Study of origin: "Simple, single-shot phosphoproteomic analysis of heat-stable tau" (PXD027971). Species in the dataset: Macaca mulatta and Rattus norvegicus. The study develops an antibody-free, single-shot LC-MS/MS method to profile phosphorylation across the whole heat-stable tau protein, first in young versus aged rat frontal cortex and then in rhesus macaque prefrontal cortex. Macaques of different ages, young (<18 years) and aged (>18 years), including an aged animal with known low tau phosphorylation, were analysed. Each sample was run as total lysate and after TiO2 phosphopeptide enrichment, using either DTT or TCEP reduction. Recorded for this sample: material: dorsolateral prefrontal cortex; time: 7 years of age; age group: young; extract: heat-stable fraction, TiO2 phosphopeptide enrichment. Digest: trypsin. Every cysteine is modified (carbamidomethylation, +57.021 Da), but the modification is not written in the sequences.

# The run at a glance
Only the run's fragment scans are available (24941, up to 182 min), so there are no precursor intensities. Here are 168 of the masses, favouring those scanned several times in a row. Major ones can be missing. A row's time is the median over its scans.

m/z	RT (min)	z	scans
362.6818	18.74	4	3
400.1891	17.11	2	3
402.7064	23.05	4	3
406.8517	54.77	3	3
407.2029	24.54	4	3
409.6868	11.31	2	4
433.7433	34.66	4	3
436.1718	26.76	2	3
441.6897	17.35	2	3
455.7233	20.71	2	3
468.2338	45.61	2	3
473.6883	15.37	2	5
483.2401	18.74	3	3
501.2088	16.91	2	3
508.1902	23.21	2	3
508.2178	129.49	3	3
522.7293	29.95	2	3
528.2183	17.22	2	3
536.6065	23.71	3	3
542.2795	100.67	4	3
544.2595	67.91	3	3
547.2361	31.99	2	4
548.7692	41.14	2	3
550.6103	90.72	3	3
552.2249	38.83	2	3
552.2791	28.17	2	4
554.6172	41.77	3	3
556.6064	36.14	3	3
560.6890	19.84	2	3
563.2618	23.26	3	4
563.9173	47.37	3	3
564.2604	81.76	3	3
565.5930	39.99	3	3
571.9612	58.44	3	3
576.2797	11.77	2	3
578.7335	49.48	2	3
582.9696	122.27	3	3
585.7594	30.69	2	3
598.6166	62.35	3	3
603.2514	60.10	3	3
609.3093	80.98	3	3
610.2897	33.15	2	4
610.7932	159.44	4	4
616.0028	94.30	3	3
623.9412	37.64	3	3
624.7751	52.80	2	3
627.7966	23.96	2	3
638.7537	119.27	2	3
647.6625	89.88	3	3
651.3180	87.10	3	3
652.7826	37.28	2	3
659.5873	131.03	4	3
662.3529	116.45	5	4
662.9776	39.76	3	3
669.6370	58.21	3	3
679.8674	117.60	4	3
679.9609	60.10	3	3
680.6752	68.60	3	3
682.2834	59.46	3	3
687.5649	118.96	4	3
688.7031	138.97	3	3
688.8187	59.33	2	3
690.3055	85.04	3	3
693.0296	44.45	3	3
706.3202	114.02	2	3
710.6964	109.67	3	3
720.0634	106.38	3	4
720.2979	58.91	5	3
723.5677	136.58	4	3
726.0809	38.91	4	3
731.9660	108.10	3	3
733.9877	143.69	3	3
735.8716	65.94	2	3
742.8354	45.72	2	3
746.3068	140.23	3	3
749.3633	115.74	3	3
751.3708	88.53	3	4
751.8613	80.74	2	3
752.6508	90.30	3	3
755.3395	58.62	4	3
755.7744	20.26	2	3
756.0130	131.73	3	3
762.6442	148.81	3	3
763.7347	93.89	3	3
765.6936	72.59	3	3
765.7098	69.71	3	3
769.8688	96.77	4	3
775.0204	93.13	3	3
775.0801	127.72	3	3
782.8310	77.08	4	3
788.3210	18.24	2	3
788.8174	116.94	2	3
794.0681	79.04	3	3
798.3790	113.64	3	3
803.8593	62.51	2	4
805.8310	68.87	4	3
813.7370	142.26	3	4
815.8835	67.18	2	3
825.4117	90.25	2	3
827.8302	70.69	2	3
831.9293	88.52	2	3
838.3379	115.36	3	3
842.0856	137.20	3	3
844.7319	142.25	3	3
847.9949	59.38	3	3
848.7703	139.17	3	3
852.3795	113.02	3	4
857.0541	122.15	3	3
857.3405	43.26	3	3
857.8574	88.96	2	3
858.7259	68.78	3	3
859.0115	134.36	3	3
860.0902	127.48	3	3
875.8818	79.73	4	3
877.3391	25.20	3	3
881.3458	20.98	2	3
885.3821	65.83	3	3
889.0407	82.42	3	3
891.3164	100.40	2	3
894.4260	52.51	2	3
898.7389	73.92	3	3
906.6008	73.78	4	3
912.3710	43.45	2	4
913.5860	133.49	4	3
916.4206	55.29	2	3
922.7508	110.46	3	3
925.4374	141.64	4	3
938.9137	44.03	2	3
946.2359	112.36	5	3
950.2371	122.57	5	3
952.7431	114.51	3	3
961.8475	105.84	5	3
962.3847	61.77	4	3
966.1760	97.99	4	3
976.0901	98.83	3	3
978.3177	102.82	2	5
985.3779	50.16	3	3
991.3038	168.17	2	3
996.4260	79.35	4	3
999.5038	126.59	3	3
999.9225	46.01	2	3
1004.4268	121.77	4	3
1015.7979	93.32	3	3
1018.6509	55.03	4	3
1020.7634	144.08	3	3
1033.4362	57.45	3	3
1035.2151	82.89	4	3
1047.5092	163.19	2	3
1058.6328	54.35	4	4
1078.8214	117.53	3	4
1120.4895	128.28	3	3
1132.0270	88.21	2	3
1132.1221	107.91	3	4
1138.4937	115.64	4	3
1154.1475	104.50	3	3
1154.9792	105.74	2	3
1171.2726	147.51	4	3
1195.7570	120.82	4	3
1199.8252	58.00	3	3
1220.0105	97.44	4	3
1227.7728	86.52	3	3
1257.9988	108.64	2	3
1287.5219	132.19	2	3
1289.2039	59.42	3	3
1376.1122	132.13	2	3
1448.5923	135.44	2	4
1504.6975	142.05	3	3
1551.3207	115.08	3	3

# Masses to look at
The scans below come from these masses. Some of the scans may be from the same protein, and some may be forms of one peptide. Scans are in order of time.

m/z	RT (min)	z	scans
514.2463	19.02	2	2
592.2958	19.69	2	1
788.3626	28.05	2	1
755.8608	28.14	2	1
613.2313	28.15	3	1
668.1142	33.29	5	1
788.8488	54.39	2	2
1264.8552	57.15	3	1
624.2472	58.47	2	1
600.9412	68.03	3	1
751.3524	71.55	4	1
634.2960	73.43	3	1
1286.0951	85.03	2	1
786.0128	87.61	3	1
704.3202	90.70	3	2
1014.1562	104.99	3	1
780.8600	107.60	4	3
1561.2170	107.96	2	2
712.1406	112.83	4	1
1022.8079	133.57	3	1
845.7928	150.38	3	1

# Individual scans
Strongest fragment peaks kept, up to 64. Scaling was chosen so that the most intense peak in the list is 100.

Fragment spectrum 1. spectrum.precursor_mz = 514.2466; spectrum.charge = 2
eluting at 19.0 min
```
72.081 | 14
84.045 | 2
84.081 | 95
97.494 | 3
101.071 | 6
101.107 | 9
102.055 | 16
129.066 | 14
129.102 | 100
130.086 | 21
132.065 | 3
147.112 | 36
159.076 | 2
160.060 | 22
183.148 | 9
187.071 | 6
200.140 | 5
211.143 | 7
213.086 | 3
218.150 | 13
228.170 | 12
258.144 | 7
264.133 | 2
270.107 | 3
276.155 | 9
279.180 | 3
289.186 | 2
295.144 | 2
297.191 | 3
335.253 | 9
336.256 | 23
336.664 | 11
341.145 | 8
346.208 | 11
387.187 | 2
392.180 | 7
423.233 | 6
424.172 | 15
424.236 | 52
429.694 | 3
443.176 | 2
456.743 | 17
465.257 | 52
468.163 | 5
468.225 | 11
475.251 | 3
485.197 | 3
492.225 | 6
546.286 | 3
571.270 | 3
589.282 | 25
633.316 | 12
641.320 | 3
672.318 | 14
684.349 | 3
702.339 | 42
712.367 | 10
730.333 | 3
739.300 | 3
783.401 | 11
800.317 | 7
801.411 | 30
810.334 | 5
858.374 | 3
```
Labelled peaks:
y1 +K	147.112
y2 +A	218.150
y3 +A	289.186
y4 +G	346.208
y5 +E	475.251
y6 +A	546.286
y7 +S	633.316
y8 +S[Phospho]	800.317
b2 +KV	228.170
b7	739.300
b8 +A	810.334
y1-H2O	129.102
y1-NH3	130.086
y2-H2O	200.140
y8-H3PO4	702.339
y9-H3PO4	801.411
b2-NH3	211.143
b3-H3PO4	297.191
b7-H3PO4	641.320
b8-H3PO4	712.367
b9-H3PO4	783.401
a1	101.107
precursor-H3PO4^2	465.257
immonium V	72.081
immonium E-H2O	84.045
immonium K-NH3	84.081
immonium E	102.055
First choice: KVS[Phospho]SAEGAAK (prob. 0.95)
Source protein: High mobility group nucleosome binding domain 1 (HMGN1, A0A1D5RJ15)

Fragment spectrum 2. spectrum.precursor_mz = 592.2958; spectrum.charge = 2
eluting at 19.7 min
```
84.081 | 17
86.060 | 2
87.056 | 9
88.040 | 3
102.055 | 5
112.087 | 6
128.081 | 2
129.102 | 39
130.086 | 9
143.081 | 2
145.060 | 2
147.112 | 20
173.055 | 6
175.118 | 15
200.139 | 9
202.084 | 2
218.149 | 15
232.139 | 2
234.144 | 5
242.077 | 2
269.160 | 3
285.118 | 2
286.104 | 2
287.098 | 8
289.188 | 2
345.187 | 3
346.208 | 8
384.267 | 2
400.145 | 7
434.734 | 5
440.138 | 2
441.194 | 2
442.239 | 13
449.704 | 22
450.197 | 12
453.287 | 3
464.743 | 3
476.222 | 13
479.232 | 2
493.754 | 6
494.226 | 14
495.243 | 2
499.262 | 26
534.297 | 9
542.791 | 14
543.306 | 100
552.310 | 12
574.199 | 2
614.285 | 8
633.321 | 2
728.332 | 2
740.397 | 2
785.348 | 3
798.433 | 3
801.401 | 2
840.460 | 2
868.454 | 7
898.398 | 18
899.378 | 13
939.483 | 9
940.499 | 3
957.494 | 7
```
Relative to scan 1, the neutral mass is about 156.10 Da heavier. The peaks in common include scan 1's y1, y2, y3, y4 and y7. Shifted by that mass: scan 1's b2 to 384.267 (b3 here).
Labelled peaks:
y1 +K	147.112
y2 +A	218.149
y3 +A	289.188
y4 +G	346.208
y7 +SAE	633.321
y9 +VS[Phospho]	899.378
y9^2	450.197
b3 +RKV	384.267
y1-H2O	129.102
y1-NH3	130.086
y2-H2O	200.139
y9-H3PO4	801.401
y9-H2O^2	441.194
b4-H3PO4	453.287
b7-H3PO4	740.397
b9-H3PO4	868.454
b9-H3PO4^2	434.734
b10-H3PO4	939.483
precursor-H3PO4^2	543.306
immonium K-NH3	84.081
immonium E	102.055
immonium R-NH3	112.087
First choice: RKVS[Phospho]SAEGAAK (prob. 0.90)
Source protein: High mobility group nucleosome binding domain 1 (HMGN1, A0A1D5RJ15)

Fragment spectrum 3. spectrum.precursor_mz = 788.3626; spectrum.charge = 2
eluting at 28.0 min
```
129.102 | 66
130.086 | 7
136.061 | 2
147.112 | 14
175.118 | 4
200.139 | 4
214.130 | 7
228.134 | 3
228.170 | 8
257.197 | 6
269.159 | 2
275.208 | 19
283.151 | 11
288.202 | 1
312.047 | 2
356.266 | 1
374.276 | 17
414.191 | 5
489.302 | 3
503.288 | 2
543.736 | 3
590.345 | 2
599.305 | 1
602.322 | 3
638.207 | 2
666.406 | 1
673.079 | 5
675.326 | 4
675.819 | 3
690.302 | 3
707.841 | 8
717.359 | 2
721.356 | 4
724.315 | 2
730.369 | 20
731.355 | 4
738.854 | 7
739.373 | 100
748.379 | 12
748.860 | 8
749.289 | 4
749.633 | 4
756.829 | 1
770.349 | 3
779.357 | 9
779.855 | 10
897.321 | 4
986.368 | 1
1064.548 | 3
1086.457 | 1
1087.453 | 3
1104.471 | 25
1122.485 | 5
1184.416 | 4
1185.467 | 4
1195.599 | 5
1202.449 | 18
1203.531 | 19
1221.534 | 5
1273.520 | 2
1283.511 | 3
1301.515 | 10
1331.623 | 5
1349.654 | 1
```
Labelled peaks:
y1 +K	147.112
y2 +K	275.208
y3 +V	374.276
y4 +D	489.302
y5 +T	590.345
y11	1064.548
y12 +M	1195.599
b2 +RG	214.130
b10	986.368
b12 +TD	1202.449
b13 +V	1301.515
y1-H2O	129.102
y1-NH3	130.086
y2-H2O	257.197
y3-H2O	356.266
b3-H3PO4	283.151
b4-H3PO4	414.191
b6-H2O	638.207
b9-H2O	897.321
b12-H3PO4	1104.471
b13-H3PO4	1203.531
b13-H2O	1283.511
b14-H3PO4	1331.623
a13	1273.520
precursor-H3PO4^2	739.373
precursor-H2O^2	779.357
precursor-NH3^2	779.855
internal-VK	228.170
First choice: RGS[Phospho]MGSTGTATDVKK (prob. 0.99)
Source protein: BAR/IMD domain-containing adapter protein 2-like 2 (BAIAP2L2, F7HN25)

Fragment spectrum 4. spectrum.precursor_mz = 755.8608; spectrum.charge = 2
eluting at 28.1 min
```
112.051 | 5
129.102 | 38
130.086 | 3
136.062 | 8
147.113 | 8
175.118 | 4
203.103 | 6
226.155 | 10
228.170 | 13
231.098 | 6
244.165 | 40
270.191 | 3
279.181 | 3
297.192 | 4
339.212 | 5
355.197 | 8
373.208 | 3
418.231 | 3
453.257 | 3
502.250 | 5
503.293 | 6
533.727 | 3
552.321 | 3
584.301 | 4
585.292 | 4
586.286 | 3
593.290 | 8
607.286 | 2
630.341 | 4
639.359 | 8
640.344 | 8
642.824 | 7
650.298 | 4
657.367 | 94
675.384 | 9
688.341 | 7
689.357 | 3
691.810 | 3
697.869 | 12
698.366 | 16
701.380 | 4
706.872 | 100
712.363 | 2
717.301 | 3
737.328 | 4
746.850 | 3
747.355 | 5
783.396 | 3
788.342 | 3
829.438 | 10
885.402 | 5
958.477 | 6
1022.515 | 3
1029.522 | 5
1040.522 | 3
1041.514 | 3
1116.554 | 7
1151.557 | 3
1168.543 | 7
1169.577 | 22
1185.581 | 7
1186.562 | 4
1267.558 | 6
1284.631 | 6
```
Against scan 1, the neutral mass is about 483.23 Da heavier. Shared peaks include that scan's b2 and y1. Moved by the same mass: that scan's y2 to 701.380 (y6 here), y4 to 829.438 (y8 here), y5 to 958.477 (y9 here), y6 to 1029.522 (y10 here), y7 to 1116.554 (y11 here).
Labelled peaks:
y1 +K	147.113
y2 +P	244.165
y3 +E	373.208
y4 +E	502.250
y5 +K	630.341
y6 +A	701.380
y8 +GA	829.438
y9 +E	958.477
y10 +A	1029.522
y11 +S	1116.554
y13^2 +VS[Phospho]	691.810
b2 +KV	228.170
b12	1267.558
y1-H2O	129.102
y1-NH3	130.086
y2-H2O	226.155
y3-H2O	355.197
y12-H3PO4	1185.581
y12-H3PO4^2	593.290
y13-H3PO4	1284.631
y13-H3PO4^2	642.824
b3-H3PO4	297.192
b6-H3PO4	584.301
b8-H3PO4	712.363
b9-H3PO4	783.396
b11-H3PO4	1040.522
b12-H3PO4	1169.577
b12-H3PO4^2	585.292
precursor-H3PO4^2	706.872
precursor-H2O^2	746.850
precursor-NH3^2	747.355
First choice: KVS[Phospho]SAEGAAKEEPK (prob. 0.98)
Source protein: High mobility group nucleosome binding domain 1 (HMGN1, A0A1D5RJ15)

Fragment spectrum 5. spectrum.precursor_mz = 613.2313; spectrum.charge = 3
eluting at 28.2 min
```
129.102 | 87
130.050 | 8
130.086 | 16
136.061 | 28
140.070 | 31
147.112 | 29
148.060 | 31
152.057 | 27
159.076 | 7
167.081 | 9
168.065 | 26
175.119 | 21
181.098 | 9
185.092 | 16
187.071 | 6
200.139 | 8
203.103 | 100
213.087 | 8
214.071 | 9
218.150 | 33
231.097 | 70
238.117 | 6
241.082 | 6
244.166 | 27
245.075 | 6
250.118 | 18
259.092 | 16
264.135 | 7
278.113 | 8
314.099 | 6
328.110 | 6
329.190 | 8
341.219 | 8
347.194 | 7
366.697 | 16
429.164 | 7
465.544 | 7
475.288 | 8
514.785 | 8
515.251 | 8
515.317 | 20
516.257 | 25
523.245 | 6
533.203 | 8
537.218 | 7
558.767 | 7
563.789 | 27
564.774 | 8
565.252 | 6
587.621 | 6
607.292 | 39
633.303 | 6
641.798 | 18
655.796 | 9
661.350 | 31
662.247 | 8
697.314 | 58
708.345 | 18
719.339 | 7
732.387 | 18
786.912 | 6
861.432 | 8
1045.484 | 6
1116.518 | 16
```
Labelled peaks:
y1 +K	147.112
y2 +A	218.150
y3 +E	347.194
y4 +K	475.288
y6 +GE	661.350
y7 +A	732.387
y7^2	366.697
y8 +E	861.432
b2 +TE	231.097
y1-H2O	129.102
y1-NH3	130.086
y2-H2O	200.139
y10-H3PO4	1045.484
y10-H3PO4^2	523.245
y11-H3PO4	1116.518
y11-H3PO4^2	558.767
y12-H3PO4^2	607.292
b2-H2O	213.087
b4-H3PO4	429.164
a2	203.103
First choice: TEES[Phospho]PAS[Phospho]DEAGEKEAK (prob. 0.99)
Source protein: High mobility group nucleosome binding domain 1 (HMGN1, A0A1D5RJ15)

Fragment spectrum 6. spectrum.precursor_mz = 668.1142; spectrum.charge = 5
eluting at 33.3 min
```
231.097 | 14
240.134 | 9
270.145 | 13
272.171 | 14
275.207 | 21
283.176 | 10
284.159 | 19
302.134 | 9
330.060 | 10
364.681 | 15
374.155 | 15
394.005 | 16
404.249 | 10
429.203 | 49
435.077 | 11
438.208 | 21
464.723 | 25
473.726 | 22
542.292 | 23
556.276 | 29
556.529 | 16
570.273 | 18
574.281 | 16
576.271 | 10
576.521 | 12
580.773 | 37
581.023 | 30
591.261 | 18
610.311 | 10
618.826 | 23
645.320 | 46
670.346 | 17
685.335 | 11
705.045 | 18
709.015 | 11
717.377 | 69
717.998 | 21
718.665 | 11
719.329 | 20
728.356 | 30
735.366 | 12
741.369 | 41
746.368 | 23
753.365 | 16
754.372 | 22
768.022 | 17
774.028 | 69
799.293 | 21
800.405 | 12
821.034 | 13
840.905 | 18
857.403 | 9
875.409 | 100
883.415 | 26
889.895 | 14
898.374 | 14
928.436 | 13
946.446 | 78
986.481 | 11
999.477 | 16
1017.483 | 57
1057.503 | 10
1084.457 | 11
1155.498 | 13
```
Labelled peaks:
y8	1017.483
b8	857.403
b8^2	429.203
b9 +A	928.436
b9^2	464.723
b10 +A	999.477
b16^2	728.356
First choice: HLLPTS[Phospho]GAAATAAAAAAAAAAVT[Phospho]AASTSYYGRDR (prob. 0.15) / HLLPT[Phospho]SGAAATAAAAAAAAAAVT[Phospho]AASTSYYGRDR (prob. 0.10) / HLLPTS[Phospho]GAAATAAAAAAAAAAVTAAS[Phospho]TSYYGRDR (prob. 0.10) / HLLPT[Phospho]SGAAATAAAAAAAAAAVTAAS[Phospho]TSYYGRDR (prob. 0.05)
Source protein: RNA-binding motif protein 4 (EGK_05956, A0A8J8XR32), if the peptide is right

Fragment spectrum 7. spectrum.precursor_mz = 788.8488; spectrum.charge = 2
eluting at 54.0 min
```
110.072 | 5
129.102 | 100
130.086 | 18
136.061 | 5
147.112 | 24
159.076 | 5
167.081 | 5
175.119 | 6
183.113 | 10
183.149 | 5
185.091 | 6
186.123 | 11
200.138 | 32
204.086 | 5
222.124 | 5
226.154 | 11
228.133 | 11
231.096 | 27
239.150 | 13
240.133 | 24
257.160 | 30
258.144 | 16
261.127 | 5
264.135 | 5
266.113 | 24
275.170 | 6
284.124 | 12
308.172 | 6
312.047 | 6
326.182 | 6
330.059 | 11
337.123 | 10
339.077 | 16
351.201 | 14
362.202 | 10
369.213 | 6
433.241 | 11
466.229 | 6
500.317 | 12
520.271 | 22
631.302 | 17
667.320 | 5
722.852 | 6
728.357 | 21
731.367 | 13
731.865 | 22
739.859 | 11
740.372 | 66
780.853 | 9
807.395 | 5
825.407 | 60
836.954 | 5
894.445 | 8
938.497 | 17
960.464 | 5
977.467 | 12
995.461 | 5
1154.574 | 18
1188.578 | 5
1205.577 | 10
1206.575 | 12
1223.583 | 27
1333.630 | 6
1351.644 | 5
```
Labelled peaks:
y1 +K	147.112
y4 +TGG	362.202
y7 +PGD	631.302
y8 +P	728.357
y9 +P	825.407
b3 +EGP	284.124
y1-H2O	129.102
y1-NH3	130.086
y2-H2O	186.123
y9-H2O	807.395
b3-H2O	266.113
b5-H2O	466.229
a2	159.076
precursor-H3PO4^2	739.859
First choice: EGPLSTS[Phospho]PPPGDTGGK (prob. 0.55) / EGPLS[Phospho]TSPPPGDTGGK (prob. 0.25) / EGPLST[Phospho]SPPPGDTGGK (prob. 0.15)
Source protein: RUN and SH3 domain containing 1 (RUSC1, A0A5F7ZWS8)

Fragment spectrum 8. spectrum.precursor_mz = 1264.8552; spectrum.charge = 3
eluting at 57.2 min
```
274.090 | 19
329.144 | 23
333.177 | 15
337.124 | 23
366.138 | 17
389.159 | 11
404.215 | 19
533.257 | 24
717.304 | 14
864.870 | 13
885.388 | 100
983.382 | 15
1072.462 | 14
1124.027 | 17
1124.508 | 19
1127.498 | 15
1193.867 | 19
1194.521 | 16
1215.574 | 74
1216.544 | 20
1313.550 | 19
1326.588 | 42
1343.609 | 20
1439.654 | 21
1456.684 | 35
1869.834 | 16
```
Labelled peaks:
y3 +GEK	333.177
y4 +A	404.215
y5 +E	533.257
y9	983.382
b3 +QAE	329.144
b12	1343.609
b13 +L	1456.684
y7-H3PO4	717.304
y9-H3PO4	885.388
b12-NH3	1326.588
b13-NH3	1439.654
First choice: QAEVANQETKEDLPAENGETKTEES[Phospho]PAS[Phospho]DEAGEK picked at isotope +1 (prob. 0.40) / QAEVANQETKEDLPAEN[Deamidated]GET[Phospho]KTEESPAS[Phospho]DEAGEK (prob. 0.10)
Source protein: High mobility group nucleosome binding domain 1 (HMGN1, A0A1D5RJ15), if the peptide is right

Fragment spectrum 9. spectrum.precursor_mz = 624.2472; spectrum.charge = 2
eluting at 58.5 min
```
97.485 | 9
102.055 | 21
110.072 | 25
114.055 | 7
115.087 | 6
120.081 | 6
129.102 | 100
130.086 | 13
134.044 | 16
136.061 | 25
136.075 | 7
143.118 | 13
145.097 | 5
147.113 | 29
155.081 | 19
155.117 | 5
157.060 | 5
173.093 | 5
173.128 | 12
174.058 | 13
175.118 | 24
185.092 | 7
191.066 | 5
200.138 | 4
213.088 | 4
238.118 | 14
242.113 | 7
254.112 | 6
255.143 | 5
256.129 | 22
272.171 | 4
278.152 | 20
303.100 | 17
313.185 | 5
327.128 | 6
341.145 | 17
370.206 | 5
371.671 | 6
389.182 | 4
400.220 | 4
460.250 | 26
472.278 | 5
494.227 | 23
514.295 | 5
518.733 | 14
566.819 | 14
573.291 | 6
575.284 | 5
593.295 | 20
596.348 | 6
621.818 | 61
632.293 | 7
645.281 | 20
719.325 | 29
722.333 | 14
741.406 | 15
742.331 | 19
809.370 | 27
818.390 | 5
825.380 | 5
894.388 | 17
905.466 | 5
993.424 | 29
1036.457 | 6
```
Labelled peaks:
y1 +K	147.113
y2 +M	278.152
y4 +SE	494.227
y5 +V	593.295
y6 +E	722.333
y7 +S	809.370
b1 +[Acetyl]-A	114.055
b2 +A	185.092
y1-H2O	129.102
y1-NH3	130.086
y3-H2O	389.182
y5-H2O	575.284
y10-H3PO4	1036.457
y10-H3PO4^2	518.733
b3-H3PO4	254.112
b4-H3PO4	341.145
immonium E	102.055
First choice: [Acetyl]-AAS[Phospho]SSEVSEMK (prob. 0.85) / [Acetyl]-AASS[Phospho]SEVSEMK (prob. 0.10)
Source protein: Proline rich transmembrane protein 2 (PRRT2, F6YBL7)

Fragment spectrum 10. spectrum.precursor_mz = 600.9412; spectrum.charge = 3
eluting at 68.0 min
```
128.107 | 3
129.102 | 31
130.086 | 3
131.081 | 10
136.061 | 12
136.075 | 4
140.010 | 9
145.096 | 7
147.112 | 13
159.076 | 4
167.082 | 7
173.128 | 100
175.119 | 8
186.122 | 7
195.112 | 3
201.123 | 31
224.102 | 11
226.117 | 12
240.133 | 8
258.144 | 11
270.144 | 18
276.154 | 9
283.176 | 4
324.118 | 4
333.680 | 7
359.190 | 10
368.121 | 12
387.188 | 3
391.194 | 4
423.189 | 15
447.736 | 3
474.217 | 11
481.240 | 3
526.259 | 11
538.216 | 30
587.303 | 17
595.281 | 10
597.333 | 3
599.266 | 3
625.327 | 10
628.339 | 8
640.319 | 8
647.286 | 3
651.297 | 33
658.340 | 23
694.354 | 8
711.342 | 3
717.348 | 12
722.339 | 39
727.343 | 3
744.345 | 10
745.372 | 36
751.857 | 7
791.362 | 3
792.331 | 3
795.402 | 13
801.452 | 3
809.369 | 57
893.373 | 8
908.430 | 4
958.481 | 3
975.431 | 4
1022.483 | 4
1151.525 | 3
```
Labelled peaks:
y1 +K	147.112
y2 +E	276.154
y3 +M[Oxidation]	423.189
y4 +D	538.216
y5 +L	651.297
y6 +A	722.339
y7 +S	809.369
y8 +V	908.430
y9 +N	1022.483
y10 +E	1151.525
y13^2 +PGK	717.348
b2 +SL	201.123
b3 +S[Phospho]	368.121
b8	893.373
y1-H2O	129.102
y1-NH3	130.086
y2-H2O	258.144
y3-CH4SO	359.190
y4-CH4SO	474.217
y5-CH4SO	587.303
y6-CH4SO	658.340
y7-CH4SO	745.372
y7-H2O	791.362
y9-CH4SO	958.481
y14-H3PO4^2	751.857
b3-H3PO4	270.144
b8-H3PO4	795.402
b9-H3PO4^2	447.736
a2	173.128
internal-SA-CO	131.081
internal-SA	159.076
internal-GK	186.122
internal-PGK	283.176
internal-SALD	387.188
internal-PGKEN	526.259
internal-PGKENV	625.327
First choice: SLS[Phospho]PGKENVSALDM[Oxidation]EK (prob. 0.99)
Source protein: Pinin (PNN, H9FVZ6)

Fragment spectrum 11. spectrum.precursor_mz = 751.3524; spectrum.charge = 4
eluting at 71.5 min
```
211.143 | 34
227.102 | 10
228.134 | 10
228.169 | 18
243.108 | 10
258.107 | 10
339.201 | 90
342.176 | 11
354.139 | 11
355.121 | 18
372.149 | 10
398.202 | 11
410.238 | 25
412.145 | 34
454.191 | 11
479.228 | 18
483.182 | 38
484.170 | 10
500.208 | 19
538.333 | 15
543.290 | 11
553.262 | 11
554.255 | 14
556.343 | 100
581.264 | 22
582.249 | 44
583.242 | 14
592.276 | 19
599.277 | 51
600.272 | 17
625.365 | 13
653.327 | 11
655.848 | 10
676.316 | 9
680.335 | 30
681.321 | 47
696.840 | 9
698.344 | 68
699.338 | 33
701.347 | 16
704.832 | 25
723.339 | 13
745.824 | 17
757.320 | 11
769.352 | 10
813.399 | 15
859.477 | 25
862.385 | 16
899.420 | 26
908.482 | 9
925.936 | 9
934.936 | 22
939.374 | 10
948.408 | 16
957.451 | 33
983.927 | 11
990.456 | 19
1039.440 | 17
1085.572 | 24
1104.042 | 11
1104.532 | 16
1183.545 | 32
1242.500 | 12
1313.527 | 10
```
Labelled peaks:
y5	556.343
y6 +S[Phospho]	723.339
y8 +PH	957.451
y8^2	479.228
y10 +PE	1183.545
y10^2	592.276
y12^2 +PA	676.316
y13^2 +G	704.832
y14^2 +E	769.352
y16^2 +GE	862.385
y18^2 +GD	948.408
y19^2 +A	983.927
b2 +QE	258.107
b3 +N	372.149
b5 +GA	500.208
b6 +V	599.277
b7 +V	698.344
b9 +PL	908.482
y5-H2O	538.333
y6-H3PO4	625.365
y8-H3PO4	859.477
y10-H3PO4	1085.572
y10-H3PO4^2	543.290
y13-H3PO4^2	655.848
y16-H3PO4^2	813.399
y18-H3PO4^2	899.420
y19-H3PO4^2	934.936
y20-NH3^2	1039.440
y22-H3PO4^2	1104.042
b3-H2O	354.139
b3-NH3	355.121
b4-NH3	412.145
b5-NH3	483.182
b6-H2O	581.264
b6-NH3	582.249
b7-H2O	680.335
b7-NH3	681.321
internal-PL	211.143
internal-PE	227.102
internal-GAV	228.134
internal-NGA	243.108
internal-PLQ	339.201
internal-NGAV	342.176
internal-PLQA	410.238
First choice: QENGAVVPLQAGDGEEGPAPEPHS[Phospho]PPSKK (prob. 0.95)
Source protein: Proline rich transmembrane protein 2 (PRRT2, F6YBL7)

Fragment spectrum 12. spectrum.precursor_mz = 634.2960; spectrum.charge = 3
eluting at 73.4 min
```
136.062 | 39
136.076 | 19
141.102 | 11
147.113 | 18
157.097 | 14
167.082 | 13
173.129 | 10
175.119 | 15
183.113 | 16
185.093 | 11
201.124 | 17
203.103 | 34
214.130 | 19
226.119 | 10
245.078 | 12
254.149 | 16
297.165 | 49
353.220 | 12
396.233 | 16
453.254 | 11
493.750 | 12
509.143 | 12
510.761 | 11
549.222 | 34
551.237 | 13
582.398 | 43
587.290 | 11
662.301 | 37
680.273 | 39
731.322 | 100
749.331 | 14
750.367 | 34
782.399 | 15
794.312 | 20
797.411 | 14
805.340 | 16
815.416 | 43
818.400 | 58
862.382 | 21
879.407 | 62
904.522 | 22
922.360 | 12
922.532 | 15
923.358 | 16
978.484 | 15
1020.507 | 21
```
Labelled peaks: none
First choice: not identified

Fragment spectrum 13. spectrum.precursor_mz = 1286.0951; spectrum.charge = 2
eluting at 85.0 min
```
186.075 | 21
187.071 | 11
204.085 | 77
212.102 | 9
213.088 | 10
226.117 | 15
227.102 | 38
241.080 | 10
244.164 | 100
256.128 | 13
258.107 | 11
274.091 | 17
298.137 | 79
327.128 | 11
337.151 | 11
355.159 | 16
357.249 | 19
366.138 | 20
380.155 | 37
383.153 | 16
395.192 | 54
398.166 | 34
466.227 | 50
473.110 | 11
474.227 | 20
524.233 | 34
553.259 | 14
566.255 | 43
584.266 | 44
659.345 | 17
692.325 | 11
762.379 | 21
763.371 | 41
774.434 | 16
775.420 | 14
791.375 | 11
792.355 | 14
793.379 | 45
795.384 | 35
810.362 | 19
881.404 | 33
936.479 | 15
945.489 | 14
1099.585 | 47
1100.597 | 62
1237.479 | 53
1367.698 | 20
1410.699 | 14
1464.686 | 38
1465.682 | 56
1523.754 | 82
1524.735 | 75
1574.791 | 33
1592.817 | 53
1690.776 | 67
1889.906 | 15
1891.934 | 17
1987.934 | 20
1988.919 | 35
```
Labelled peaks:
y2 +PK	244.164
y3 +L	357.249
y7	775.420
y10 +PVE	1100.597
y13 +PT[Phospho]S	1465.682
y15 +PQ	1690.776
y18 +PEA	1987.934
b2 +EG	187.071
b3 +A	258.107
b7	584.266
b9 +PE	810.362
b10 +A	881.404
y13-H3PO4	1367.698
y15-H3PO4	1592.817
y18-H3PO4^2	945.489
b5-H2O	398.166
b7-H2O	566.255
b9-H2O	792.355
internal-ASP	256.128
internal-APE	298.137
internal-PAPE	395.192
internal-PAPEA	466.227
First choice: EGAASPAPEAPQPT[Phospho]SPVETSTQ[Deamidated]LPK (prob. 0.80) / EGAASPAPEAPQ[Deamidated]PT[Phospho]SPVETSTQLPK (prob. 0.05)
Source protein: Coiled-coil domain containing 9 (CCDC9, A0A5F7ZUE4)

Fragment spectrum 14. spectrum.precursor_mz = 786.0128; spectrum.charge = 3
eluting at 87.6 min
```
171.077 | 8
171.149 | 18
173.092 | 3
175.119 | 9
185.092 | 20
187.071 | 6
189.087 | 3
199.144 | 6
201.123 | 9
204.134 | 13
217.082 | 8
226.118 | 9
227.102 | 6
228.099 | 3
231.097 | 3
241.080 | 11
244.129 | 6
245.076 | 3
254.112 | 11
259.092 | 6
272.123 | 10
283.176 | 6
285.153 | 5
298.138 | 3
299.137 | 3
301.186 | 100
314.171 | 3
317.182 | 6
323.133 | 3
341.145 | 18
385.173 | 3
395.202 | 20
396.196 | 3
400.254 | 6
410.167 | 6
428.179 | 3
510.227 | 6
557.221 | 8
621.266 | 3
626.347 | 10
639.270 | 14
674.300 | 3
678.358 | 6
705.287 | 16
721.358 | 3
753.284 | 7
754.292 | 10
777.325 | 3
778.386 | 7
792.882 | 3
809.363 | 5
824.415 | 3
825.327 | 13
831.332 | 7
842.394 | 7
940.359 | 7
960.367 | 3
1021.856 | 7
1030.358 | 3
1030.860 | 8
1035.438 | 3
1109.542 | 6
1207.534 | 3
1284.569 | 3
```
Labelled peaks:
y2 +GK	204.134
y3 +P	301.186
y4 +V	400.254
y6 +PE	626.347
b2 +[Acetyl]-AA	185.092
b3 +S	272.123
b7	674.300
y3-H2O	283.176
y8-H3PO4	824.415
y11-H3PO4	1109.542
y15-H3PO4^2	792.882
b3-H2O	254.112
b4-H2O	341.145
b5-H2O	428.179
b6-H2O	557.221
a3	244.129
internal-SE-CO	189.087
internal-SE	217.082
internal-PE	227.102
internal-EE-CO	231.097
internal-EE-H2O	241.080
internal-EE	259.092
First choice: [Acetyl]-AASSSEVSEMKGVEES[Phospho]PEVPGK (prob. 0.90)
Source protein: Proline rich transmembrane protein 2 (PRRT2, F6YBL7)

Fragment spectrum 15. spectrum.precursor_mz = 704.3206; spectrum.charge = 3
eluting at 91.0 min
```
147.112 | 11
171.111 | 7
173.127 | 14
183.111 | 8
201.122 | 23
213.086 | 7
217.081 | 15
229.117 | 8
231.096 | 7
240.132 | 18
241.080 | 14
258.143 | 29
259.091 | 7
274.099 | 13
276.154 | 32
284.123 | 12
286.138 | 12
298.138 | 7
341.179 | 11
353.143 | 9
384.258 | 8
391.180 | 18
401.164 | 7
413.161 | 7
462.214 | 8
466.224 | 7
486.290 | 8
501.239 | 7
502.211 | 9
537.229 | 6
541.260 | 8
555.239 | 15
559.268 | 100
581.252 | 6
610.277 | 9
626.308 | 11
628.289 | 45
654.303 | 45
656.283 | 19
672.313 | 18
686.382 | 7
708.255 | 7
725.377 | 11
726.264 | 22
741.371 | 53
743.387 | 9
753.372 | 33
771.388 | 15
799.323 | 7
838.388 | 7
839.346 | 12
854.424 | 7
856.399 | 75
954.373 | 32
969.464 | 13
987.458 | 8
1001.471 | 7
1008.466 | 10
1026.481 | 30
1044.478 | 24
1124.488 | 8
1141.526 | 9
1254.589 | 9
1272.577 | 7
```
Labelled peaks: none
First choice: no confident match

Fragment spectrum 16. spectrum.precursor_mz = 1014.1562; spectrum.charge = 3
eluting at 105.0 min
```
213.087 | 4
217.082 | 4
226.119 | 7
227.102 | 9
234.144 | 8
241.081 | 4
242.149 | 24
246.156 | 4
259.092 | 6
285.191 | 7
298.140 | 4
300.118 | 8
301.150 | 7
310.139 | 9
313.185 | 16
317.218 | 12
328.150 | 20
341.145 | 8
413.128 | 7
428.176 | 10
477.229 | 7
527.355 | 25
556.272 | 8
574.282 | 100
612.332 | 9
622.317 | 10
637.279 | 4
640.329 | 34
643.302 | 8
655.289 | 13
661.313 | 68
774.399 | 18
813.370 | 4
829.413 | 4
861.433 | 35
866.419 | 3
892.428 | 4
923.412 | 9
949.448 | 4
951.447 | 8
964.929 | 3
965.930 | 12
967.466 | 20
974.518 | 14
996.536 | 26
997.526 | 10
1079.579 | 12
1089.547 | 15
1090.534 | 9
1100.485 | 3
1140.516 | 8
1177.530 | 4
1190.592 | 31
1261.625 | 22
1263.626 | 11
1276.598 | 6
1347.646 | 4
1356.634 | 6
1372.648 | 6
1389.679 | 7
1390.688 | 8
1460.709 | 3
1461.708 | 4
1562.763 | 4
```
Labelled peaks:
y2 +SK	234.144
y5 +GGE	477.229
y6 +P	574.282
y7 +S	661.313
y8 +L	774.399
y9 +S	861.433
y10 +L	974.518
y11 +D	1089.547
y12 +T	1190.592
y13 +A	1261.625
y14 +Q	1389.679
y15 +A	1460.709
b3 +AGL	242.149
b4 +A	313.185
b7 +PET	640.329
b9 +PE	866.419
b10 +T	967.466
b14	1263.626
y6-H2O	556.272
y7-H2O	643.302
y14-NH3	1372.648
b7-H2O	622.317
b10-H2O	949.448
b16-H2O	1461.708
a4	285.191
a7	612.332
internal-SE	217.082
internal-PAG	226.119
internal-PE	227.102
internal-APE	298.140
internal-TAQ	301.150
internal-PET-H2O	310.139
internal-PET	328.150
internal-PGGE	341.145
internal-PGGES	428.176
internal-PETPET	655.289
y14+i	1390.688
First choice: AGLAPETPETPAGASETAQATDLSLSPGGESK (prob. 0.99)
Source protein: Proline rich transmembrane protein 2 (PRRT2, F6YBL7)

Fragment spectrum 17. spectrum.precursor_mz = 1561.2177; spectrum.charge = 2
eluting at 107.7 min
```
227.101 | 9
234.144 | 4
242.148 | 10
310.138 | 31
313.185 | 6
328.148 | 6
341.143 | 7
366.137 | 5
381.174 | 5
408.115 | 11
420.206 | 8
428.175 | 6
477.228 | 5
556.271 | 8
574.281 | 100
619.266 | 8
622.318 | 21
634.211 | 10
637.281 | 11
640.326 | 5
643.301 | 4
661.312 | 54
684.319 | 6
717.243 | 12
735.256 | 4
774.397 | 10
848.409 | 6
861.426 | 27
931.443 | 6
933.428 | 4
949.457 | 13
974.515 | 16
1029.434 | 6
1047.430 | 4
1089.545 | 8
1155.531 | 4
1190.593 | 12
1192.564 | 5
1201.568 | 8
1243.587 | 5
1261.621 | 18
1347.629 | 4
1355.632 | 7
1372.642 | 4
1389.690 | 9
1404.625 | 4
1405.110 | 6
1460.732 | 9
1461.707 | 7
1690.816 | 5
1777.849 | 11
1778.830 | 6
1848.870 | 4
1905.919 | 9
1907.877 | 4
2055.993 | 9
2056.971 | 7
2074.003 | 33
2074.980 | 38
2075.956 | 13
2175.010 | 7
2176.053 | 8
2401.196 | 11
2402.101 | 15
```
Labelled peaks:
y2 +SK	234.144
y4 +GE	420.206
y5 +G	477.228
y6 +P	574.281
y7 +S	661.312
y8 +L	774.397
y9 +S	861.426
y10 +L	974.515
y11 +D	1089.545
y12 +T	1190.593
y13 +A	1261.621
y14 +Q	1389.690
y15 +A	1460.732
y17 +ET	1690.816
y18 +S	1777.849
y19 +A	1848.870
y20 +G	1905.919
y22 +PA	2074.003
y28^2	1404.625
b3 +AGL	242.148
b4 +A	313.185
b7 +PET	640.326
b10 +PET[Phospho]	1047.430
y6-H2O	556.271
y7-H2O	643.301
y14-NH3	1372.642
y22-H2O	2055.993
y22-NH3	2056.971
y28-H3PO4^2	1355.632
b7-H2O	622.318
b9-H2O	848.409
b10-H3PO4	949.457
b10-H2O	1029.434
internal-PE	227.101
internal-PET-H2O	310.138
internal-PET	328.148
internal-PGGE	341.143
internal-PET[Phospho]	408.115
internal-PGGES	428.175
internal-PETPET[Phospho]	735.256
First choice: AGLAPETPET[Phospho]PAGASETAQATDLSLSPGGESK picked at isotope +1 (prob. 0.50) / AGLAPET[Phospho]PETPAGASETAQATDLSLSPGGESK picked at isotope +1 (prob. 0.45)
Source protein: Proline rich transmembrane protein 2 (PRRT2, F6YBL7)

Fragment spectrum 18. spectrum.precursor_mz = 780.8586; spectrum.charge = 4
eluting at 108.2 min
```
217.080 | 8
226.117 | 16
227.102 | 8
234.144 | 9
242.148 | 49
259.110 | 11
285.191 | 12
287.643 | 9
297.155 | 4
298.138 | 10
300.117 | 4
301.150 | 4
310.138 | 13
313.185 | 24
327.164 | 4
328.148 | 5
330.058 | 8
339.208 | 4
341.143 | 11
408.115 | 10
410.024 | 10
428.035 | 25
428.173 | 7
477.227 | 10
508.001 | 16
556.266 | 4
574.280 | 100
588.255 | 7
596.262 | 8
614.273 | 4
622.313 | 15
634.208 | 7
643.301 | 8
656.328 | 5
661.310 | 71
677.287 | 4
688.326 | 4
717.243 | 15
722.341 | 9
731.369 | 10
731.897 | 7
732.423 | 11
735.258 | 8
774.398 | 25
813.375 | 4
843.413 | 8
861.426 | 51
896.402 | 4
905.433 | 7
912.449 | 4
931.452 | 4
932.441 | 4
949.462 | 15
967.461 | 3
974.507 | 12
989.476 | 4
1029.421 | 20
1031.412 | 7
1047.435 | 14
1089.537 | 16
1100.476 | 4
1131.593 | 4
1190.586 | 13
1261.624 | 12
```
Against scan 16, the neutral mass is about 79.96 Da heavier. The peaks in common include scan 16's y6, y7, y8, y9, y10, y11, y12 and y13. Shifted by that mass: scan 16's b10 to 1047.435.
Labelled peaks:
y2 +SK	234.144
y5 +GGE	477.227
y6 +P	574.280
y6^2	287.643
y7 +S	661.310
y8 +L	774.398
y9 +S	861.426
y10 +L	974.507
y11 +D	1089.537
y12 +T	1190.586
y13 +A	1261.624
b3 +AGL	242.148
b4 +A	313.185
b10	1047.435
y6-H2O	556.266
y7-H2O	643.301
y9-H2O	843.413
y15-NH3^2	722.341
b7-H3PO4	622.313
b10-H3PO4	949.462
b10-H2O	1029.421
a4	285.191
internal-SE	217.080
internal-PAG	226.117
internal-PE	227.102
internal-PAGA	297.155
internal-APE	298.138
internal-TAQ	301.150
internal-PET-H2O	310.138
internal-TPAG	327.164
internal-PET	328.148
internal-PGGE	341.143
internal-PET[Phospho]	408.115
internal-PGGES	428.173
internal-PET[Phospho]PE	634.208
internal-PET[Phospho]PET	735.258
First choice: AGLAPET[Phospho]PETPAGASETAQATDLSLSPGGESK (prob. 0.80) / AGLAPETPET[Phospho]PAGASETAQATDLSLSPGGESK (prob. 0.10)
Source protein: Proline rich transmembrane protein 2 (PRRT2, F6YBL7)

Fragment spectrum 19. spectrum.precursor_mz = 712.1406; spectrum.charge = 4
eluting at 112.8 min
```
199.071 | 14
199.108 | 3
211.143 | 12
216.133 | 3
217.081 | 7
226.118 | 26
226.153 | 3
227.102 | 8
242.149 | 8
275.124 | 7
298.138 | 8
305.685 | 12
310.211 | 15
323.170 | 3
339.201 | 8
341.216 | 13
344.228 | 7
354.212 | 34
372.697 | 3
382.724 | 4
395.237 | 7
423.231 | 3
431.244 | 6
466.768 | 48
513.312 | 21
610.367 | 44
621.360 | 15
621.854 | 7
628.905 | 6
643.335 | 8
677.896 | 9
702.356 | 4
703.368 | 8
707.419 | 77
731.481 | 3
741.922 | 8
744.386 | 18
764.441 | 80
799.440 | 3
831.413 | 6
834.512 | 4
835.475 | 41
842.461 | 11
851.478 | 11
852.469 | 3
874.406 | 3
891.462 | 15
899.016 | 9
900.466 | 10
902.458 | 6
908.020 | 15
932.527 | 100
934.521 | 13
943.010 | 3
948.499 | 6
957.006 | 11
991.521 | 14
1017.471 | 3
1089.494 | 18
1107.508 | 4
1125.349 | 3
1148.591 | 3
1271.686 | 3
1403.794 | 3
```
Labelled peaks: none
First choice: not identified

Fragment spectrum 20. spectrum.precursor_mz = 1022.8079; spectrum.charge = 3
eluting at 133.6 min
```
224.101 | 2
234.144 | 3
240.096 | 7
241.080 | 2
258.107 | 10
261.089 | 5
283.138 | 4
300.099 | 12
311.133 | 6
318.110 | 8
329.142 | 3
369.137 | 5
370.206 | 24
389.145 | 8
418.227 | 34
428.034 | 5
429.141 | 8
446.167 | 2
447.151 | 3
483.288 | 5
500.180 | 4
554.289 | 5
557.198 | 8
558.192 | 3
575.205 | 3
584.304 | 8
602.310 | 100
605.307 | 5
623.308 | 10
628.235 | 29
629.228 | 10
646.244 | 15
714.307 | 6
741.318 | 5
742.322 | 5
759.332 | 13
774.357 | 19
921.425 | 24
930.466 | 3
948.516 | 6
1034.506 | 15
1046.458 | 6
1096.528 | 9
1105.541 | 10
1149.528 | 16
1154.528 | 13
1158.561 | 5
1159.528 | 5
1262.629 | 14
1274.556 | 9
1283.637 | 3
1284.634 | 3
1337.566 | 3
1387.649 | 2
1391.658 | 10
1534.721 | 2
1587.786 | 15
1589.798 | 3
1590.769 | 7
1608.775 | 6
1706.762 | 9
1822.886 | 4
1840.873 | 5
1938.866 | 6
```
Labelled peaks:
y2 +SK	234.144
y4 +PS	418.227
y6 +PS	602.310
y8 +GD	774.357
y9 +F	921.425
y10 +L	1034.506
y11 +D	1149.528
y12 +L	1262.629
y13 +E	1391.658
y15 +PV	1587.786
y18 +PSS[Phospho]	1938.866
y22^2	1154.528
b3 +EGM	318.110
b4 +E	447.151
b5 +Q	575.205
b6 +A	646.244
b7 +L	759.332
y6-H2O	584.304
y12-NH3^2	623.308
y18-H3PO4	1840.873
y22-H3PO4^2	1105.541
b3-H2O	300.099
b4-H2O	429.141
b5-H2O	557.198
b6-H2O	628.235
b6-NH3	629.228
b7-H2O	741.318
internal-EQ-H2O	240.096
internal-EQ	258.107
internal-ME	261.089
internal-EQA-H2O	311.133
internal-EQA	329.142
internal-PSGK	370.206
internal-MEQ	389.145
internal-GMEQ	446.167
internal-PSGKPS	554.289
First choice: EGMEQALPSGKPSS[Phospho]PVELDLFGDPSPSSK (prob. 0.80) / EGMEQALPSGKPS[Phospho]SPVELDLFGDPSPSSK (prob. 0.15)
Source protein: Epsin 3 (EPN3, F7H9Q1)

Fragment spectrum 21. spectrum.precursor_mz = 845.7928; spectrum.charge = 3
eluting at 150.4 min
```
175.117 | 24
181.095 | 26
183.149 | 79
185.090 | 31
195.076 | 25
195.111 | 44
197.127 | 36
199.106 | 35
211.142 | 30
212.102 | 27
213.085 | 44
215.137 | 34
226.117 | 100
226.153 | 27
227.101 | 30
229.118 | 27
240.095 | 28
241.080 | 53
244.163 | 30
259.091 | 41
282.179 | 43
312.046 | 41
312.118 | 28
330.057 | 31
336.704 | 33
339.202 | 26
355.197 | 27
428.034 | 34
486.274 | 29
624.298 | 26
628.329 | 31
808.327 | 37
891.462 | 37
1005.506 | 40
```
Labelled peaks: none
First choice: unassigned

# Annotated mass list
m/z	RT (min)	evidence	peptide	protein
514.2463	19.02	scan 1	KVS[Phospho]SAEGAAK	HMGN1
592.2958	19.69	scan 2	RKVS[Phospho]SAEGAAK	HMGN1
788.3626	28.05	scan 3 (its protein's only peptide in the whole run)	RGS[Phospho]MGSTGTATDVKK	BAIAP2L2 (rests on one peptide)
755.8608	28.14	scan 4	KVS[Phospho]SAEGAAKEEPK	HMGN1
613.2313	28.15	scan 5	TEES[Phospho]PAS[Phospho]DEAGEKEAK	HMGN1
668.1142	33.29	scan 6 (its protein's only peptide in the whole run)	HLLPTS[Phospho]GAAATAAAAAAAAAAVT[Phospho]AASTSYYGRDR (only a guess)	RNA-binding motif protein 4 (A0A8J8XR32), if the peptide is right (rests on one peptide)
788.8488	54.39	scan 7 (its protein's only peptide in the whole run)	EGPLSTS[Phospho]PPPGDTGGK (site uncertain)	RUSC1 (rests on one peptide)
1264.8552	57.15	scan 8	QAEVANQETKEDLPAENGETKTEES[Phospho]PAS[Phospho]DEAGEK picked at isotope +1 (only a guess)	HMGN1, if the peptide is right
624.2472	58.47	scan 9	[Acetyl]-AAS[Phospho]SSEVSEMK (site uncertain)	PRRT2
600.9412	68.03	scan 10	SLS[Phospho]PGKENVSALDM[Oxidation]EK	PNN
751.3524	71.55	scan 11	QENGAVVPLQAGDGEEGPAPEPHS[Phospho]PPSKK	PRRT2
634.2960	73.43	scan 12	unknown	-
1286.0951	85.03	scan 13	EGAASPAPEAPQPT[Phospho]SPVETSTQ[Deamidated]LPK (uncertain)	CCDC9
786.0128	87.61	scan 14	[Acetyl]-AASSSEVSEMKGVEES[Phospho]PEVPGK	PRRT2
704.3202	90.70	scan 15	unknown	-
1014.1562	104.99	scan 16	AGLAPETPETPAGASETAQATDLSLSPGGESK	PRRT2
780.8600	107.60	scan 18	AGLAPET[Phospho]PETPAGASETAQATDLSLSPGGESK (site uncertain)	PRRT2
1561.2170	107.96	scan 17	AGLAPETPET[Phospho]PAGASETAQATDLSLSPGGESK picked at isotope +1 (site uncertain)	PRRT2
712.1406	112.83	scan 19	unknown	-
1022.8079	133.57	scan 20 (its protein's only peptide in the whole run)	EGMEQALPSGKPSS[Phospho]PVELDLFGDPSPSSK (site uncertain)	EPN3 (rests on one peptide)
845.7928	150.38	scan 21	unknown	-

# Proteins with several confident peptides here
- Scans 1, 2, 4 and 5: 4 peptides of High mobility group nucleosome binding domain 1 (HMGN1, A0A1D5RJ15). These scans cover residues 4-18 and 83-98 of its 100 residues. Scan 8 may belong here too.
- Scans 9, 11, 14, 16, 17 and 18: 4 peptides of Proline rich transmembrane protein 2 (PRRT2, F6YBL7). These scans cover residues 2-23, 65-96 and 179-207 of its 340 residues.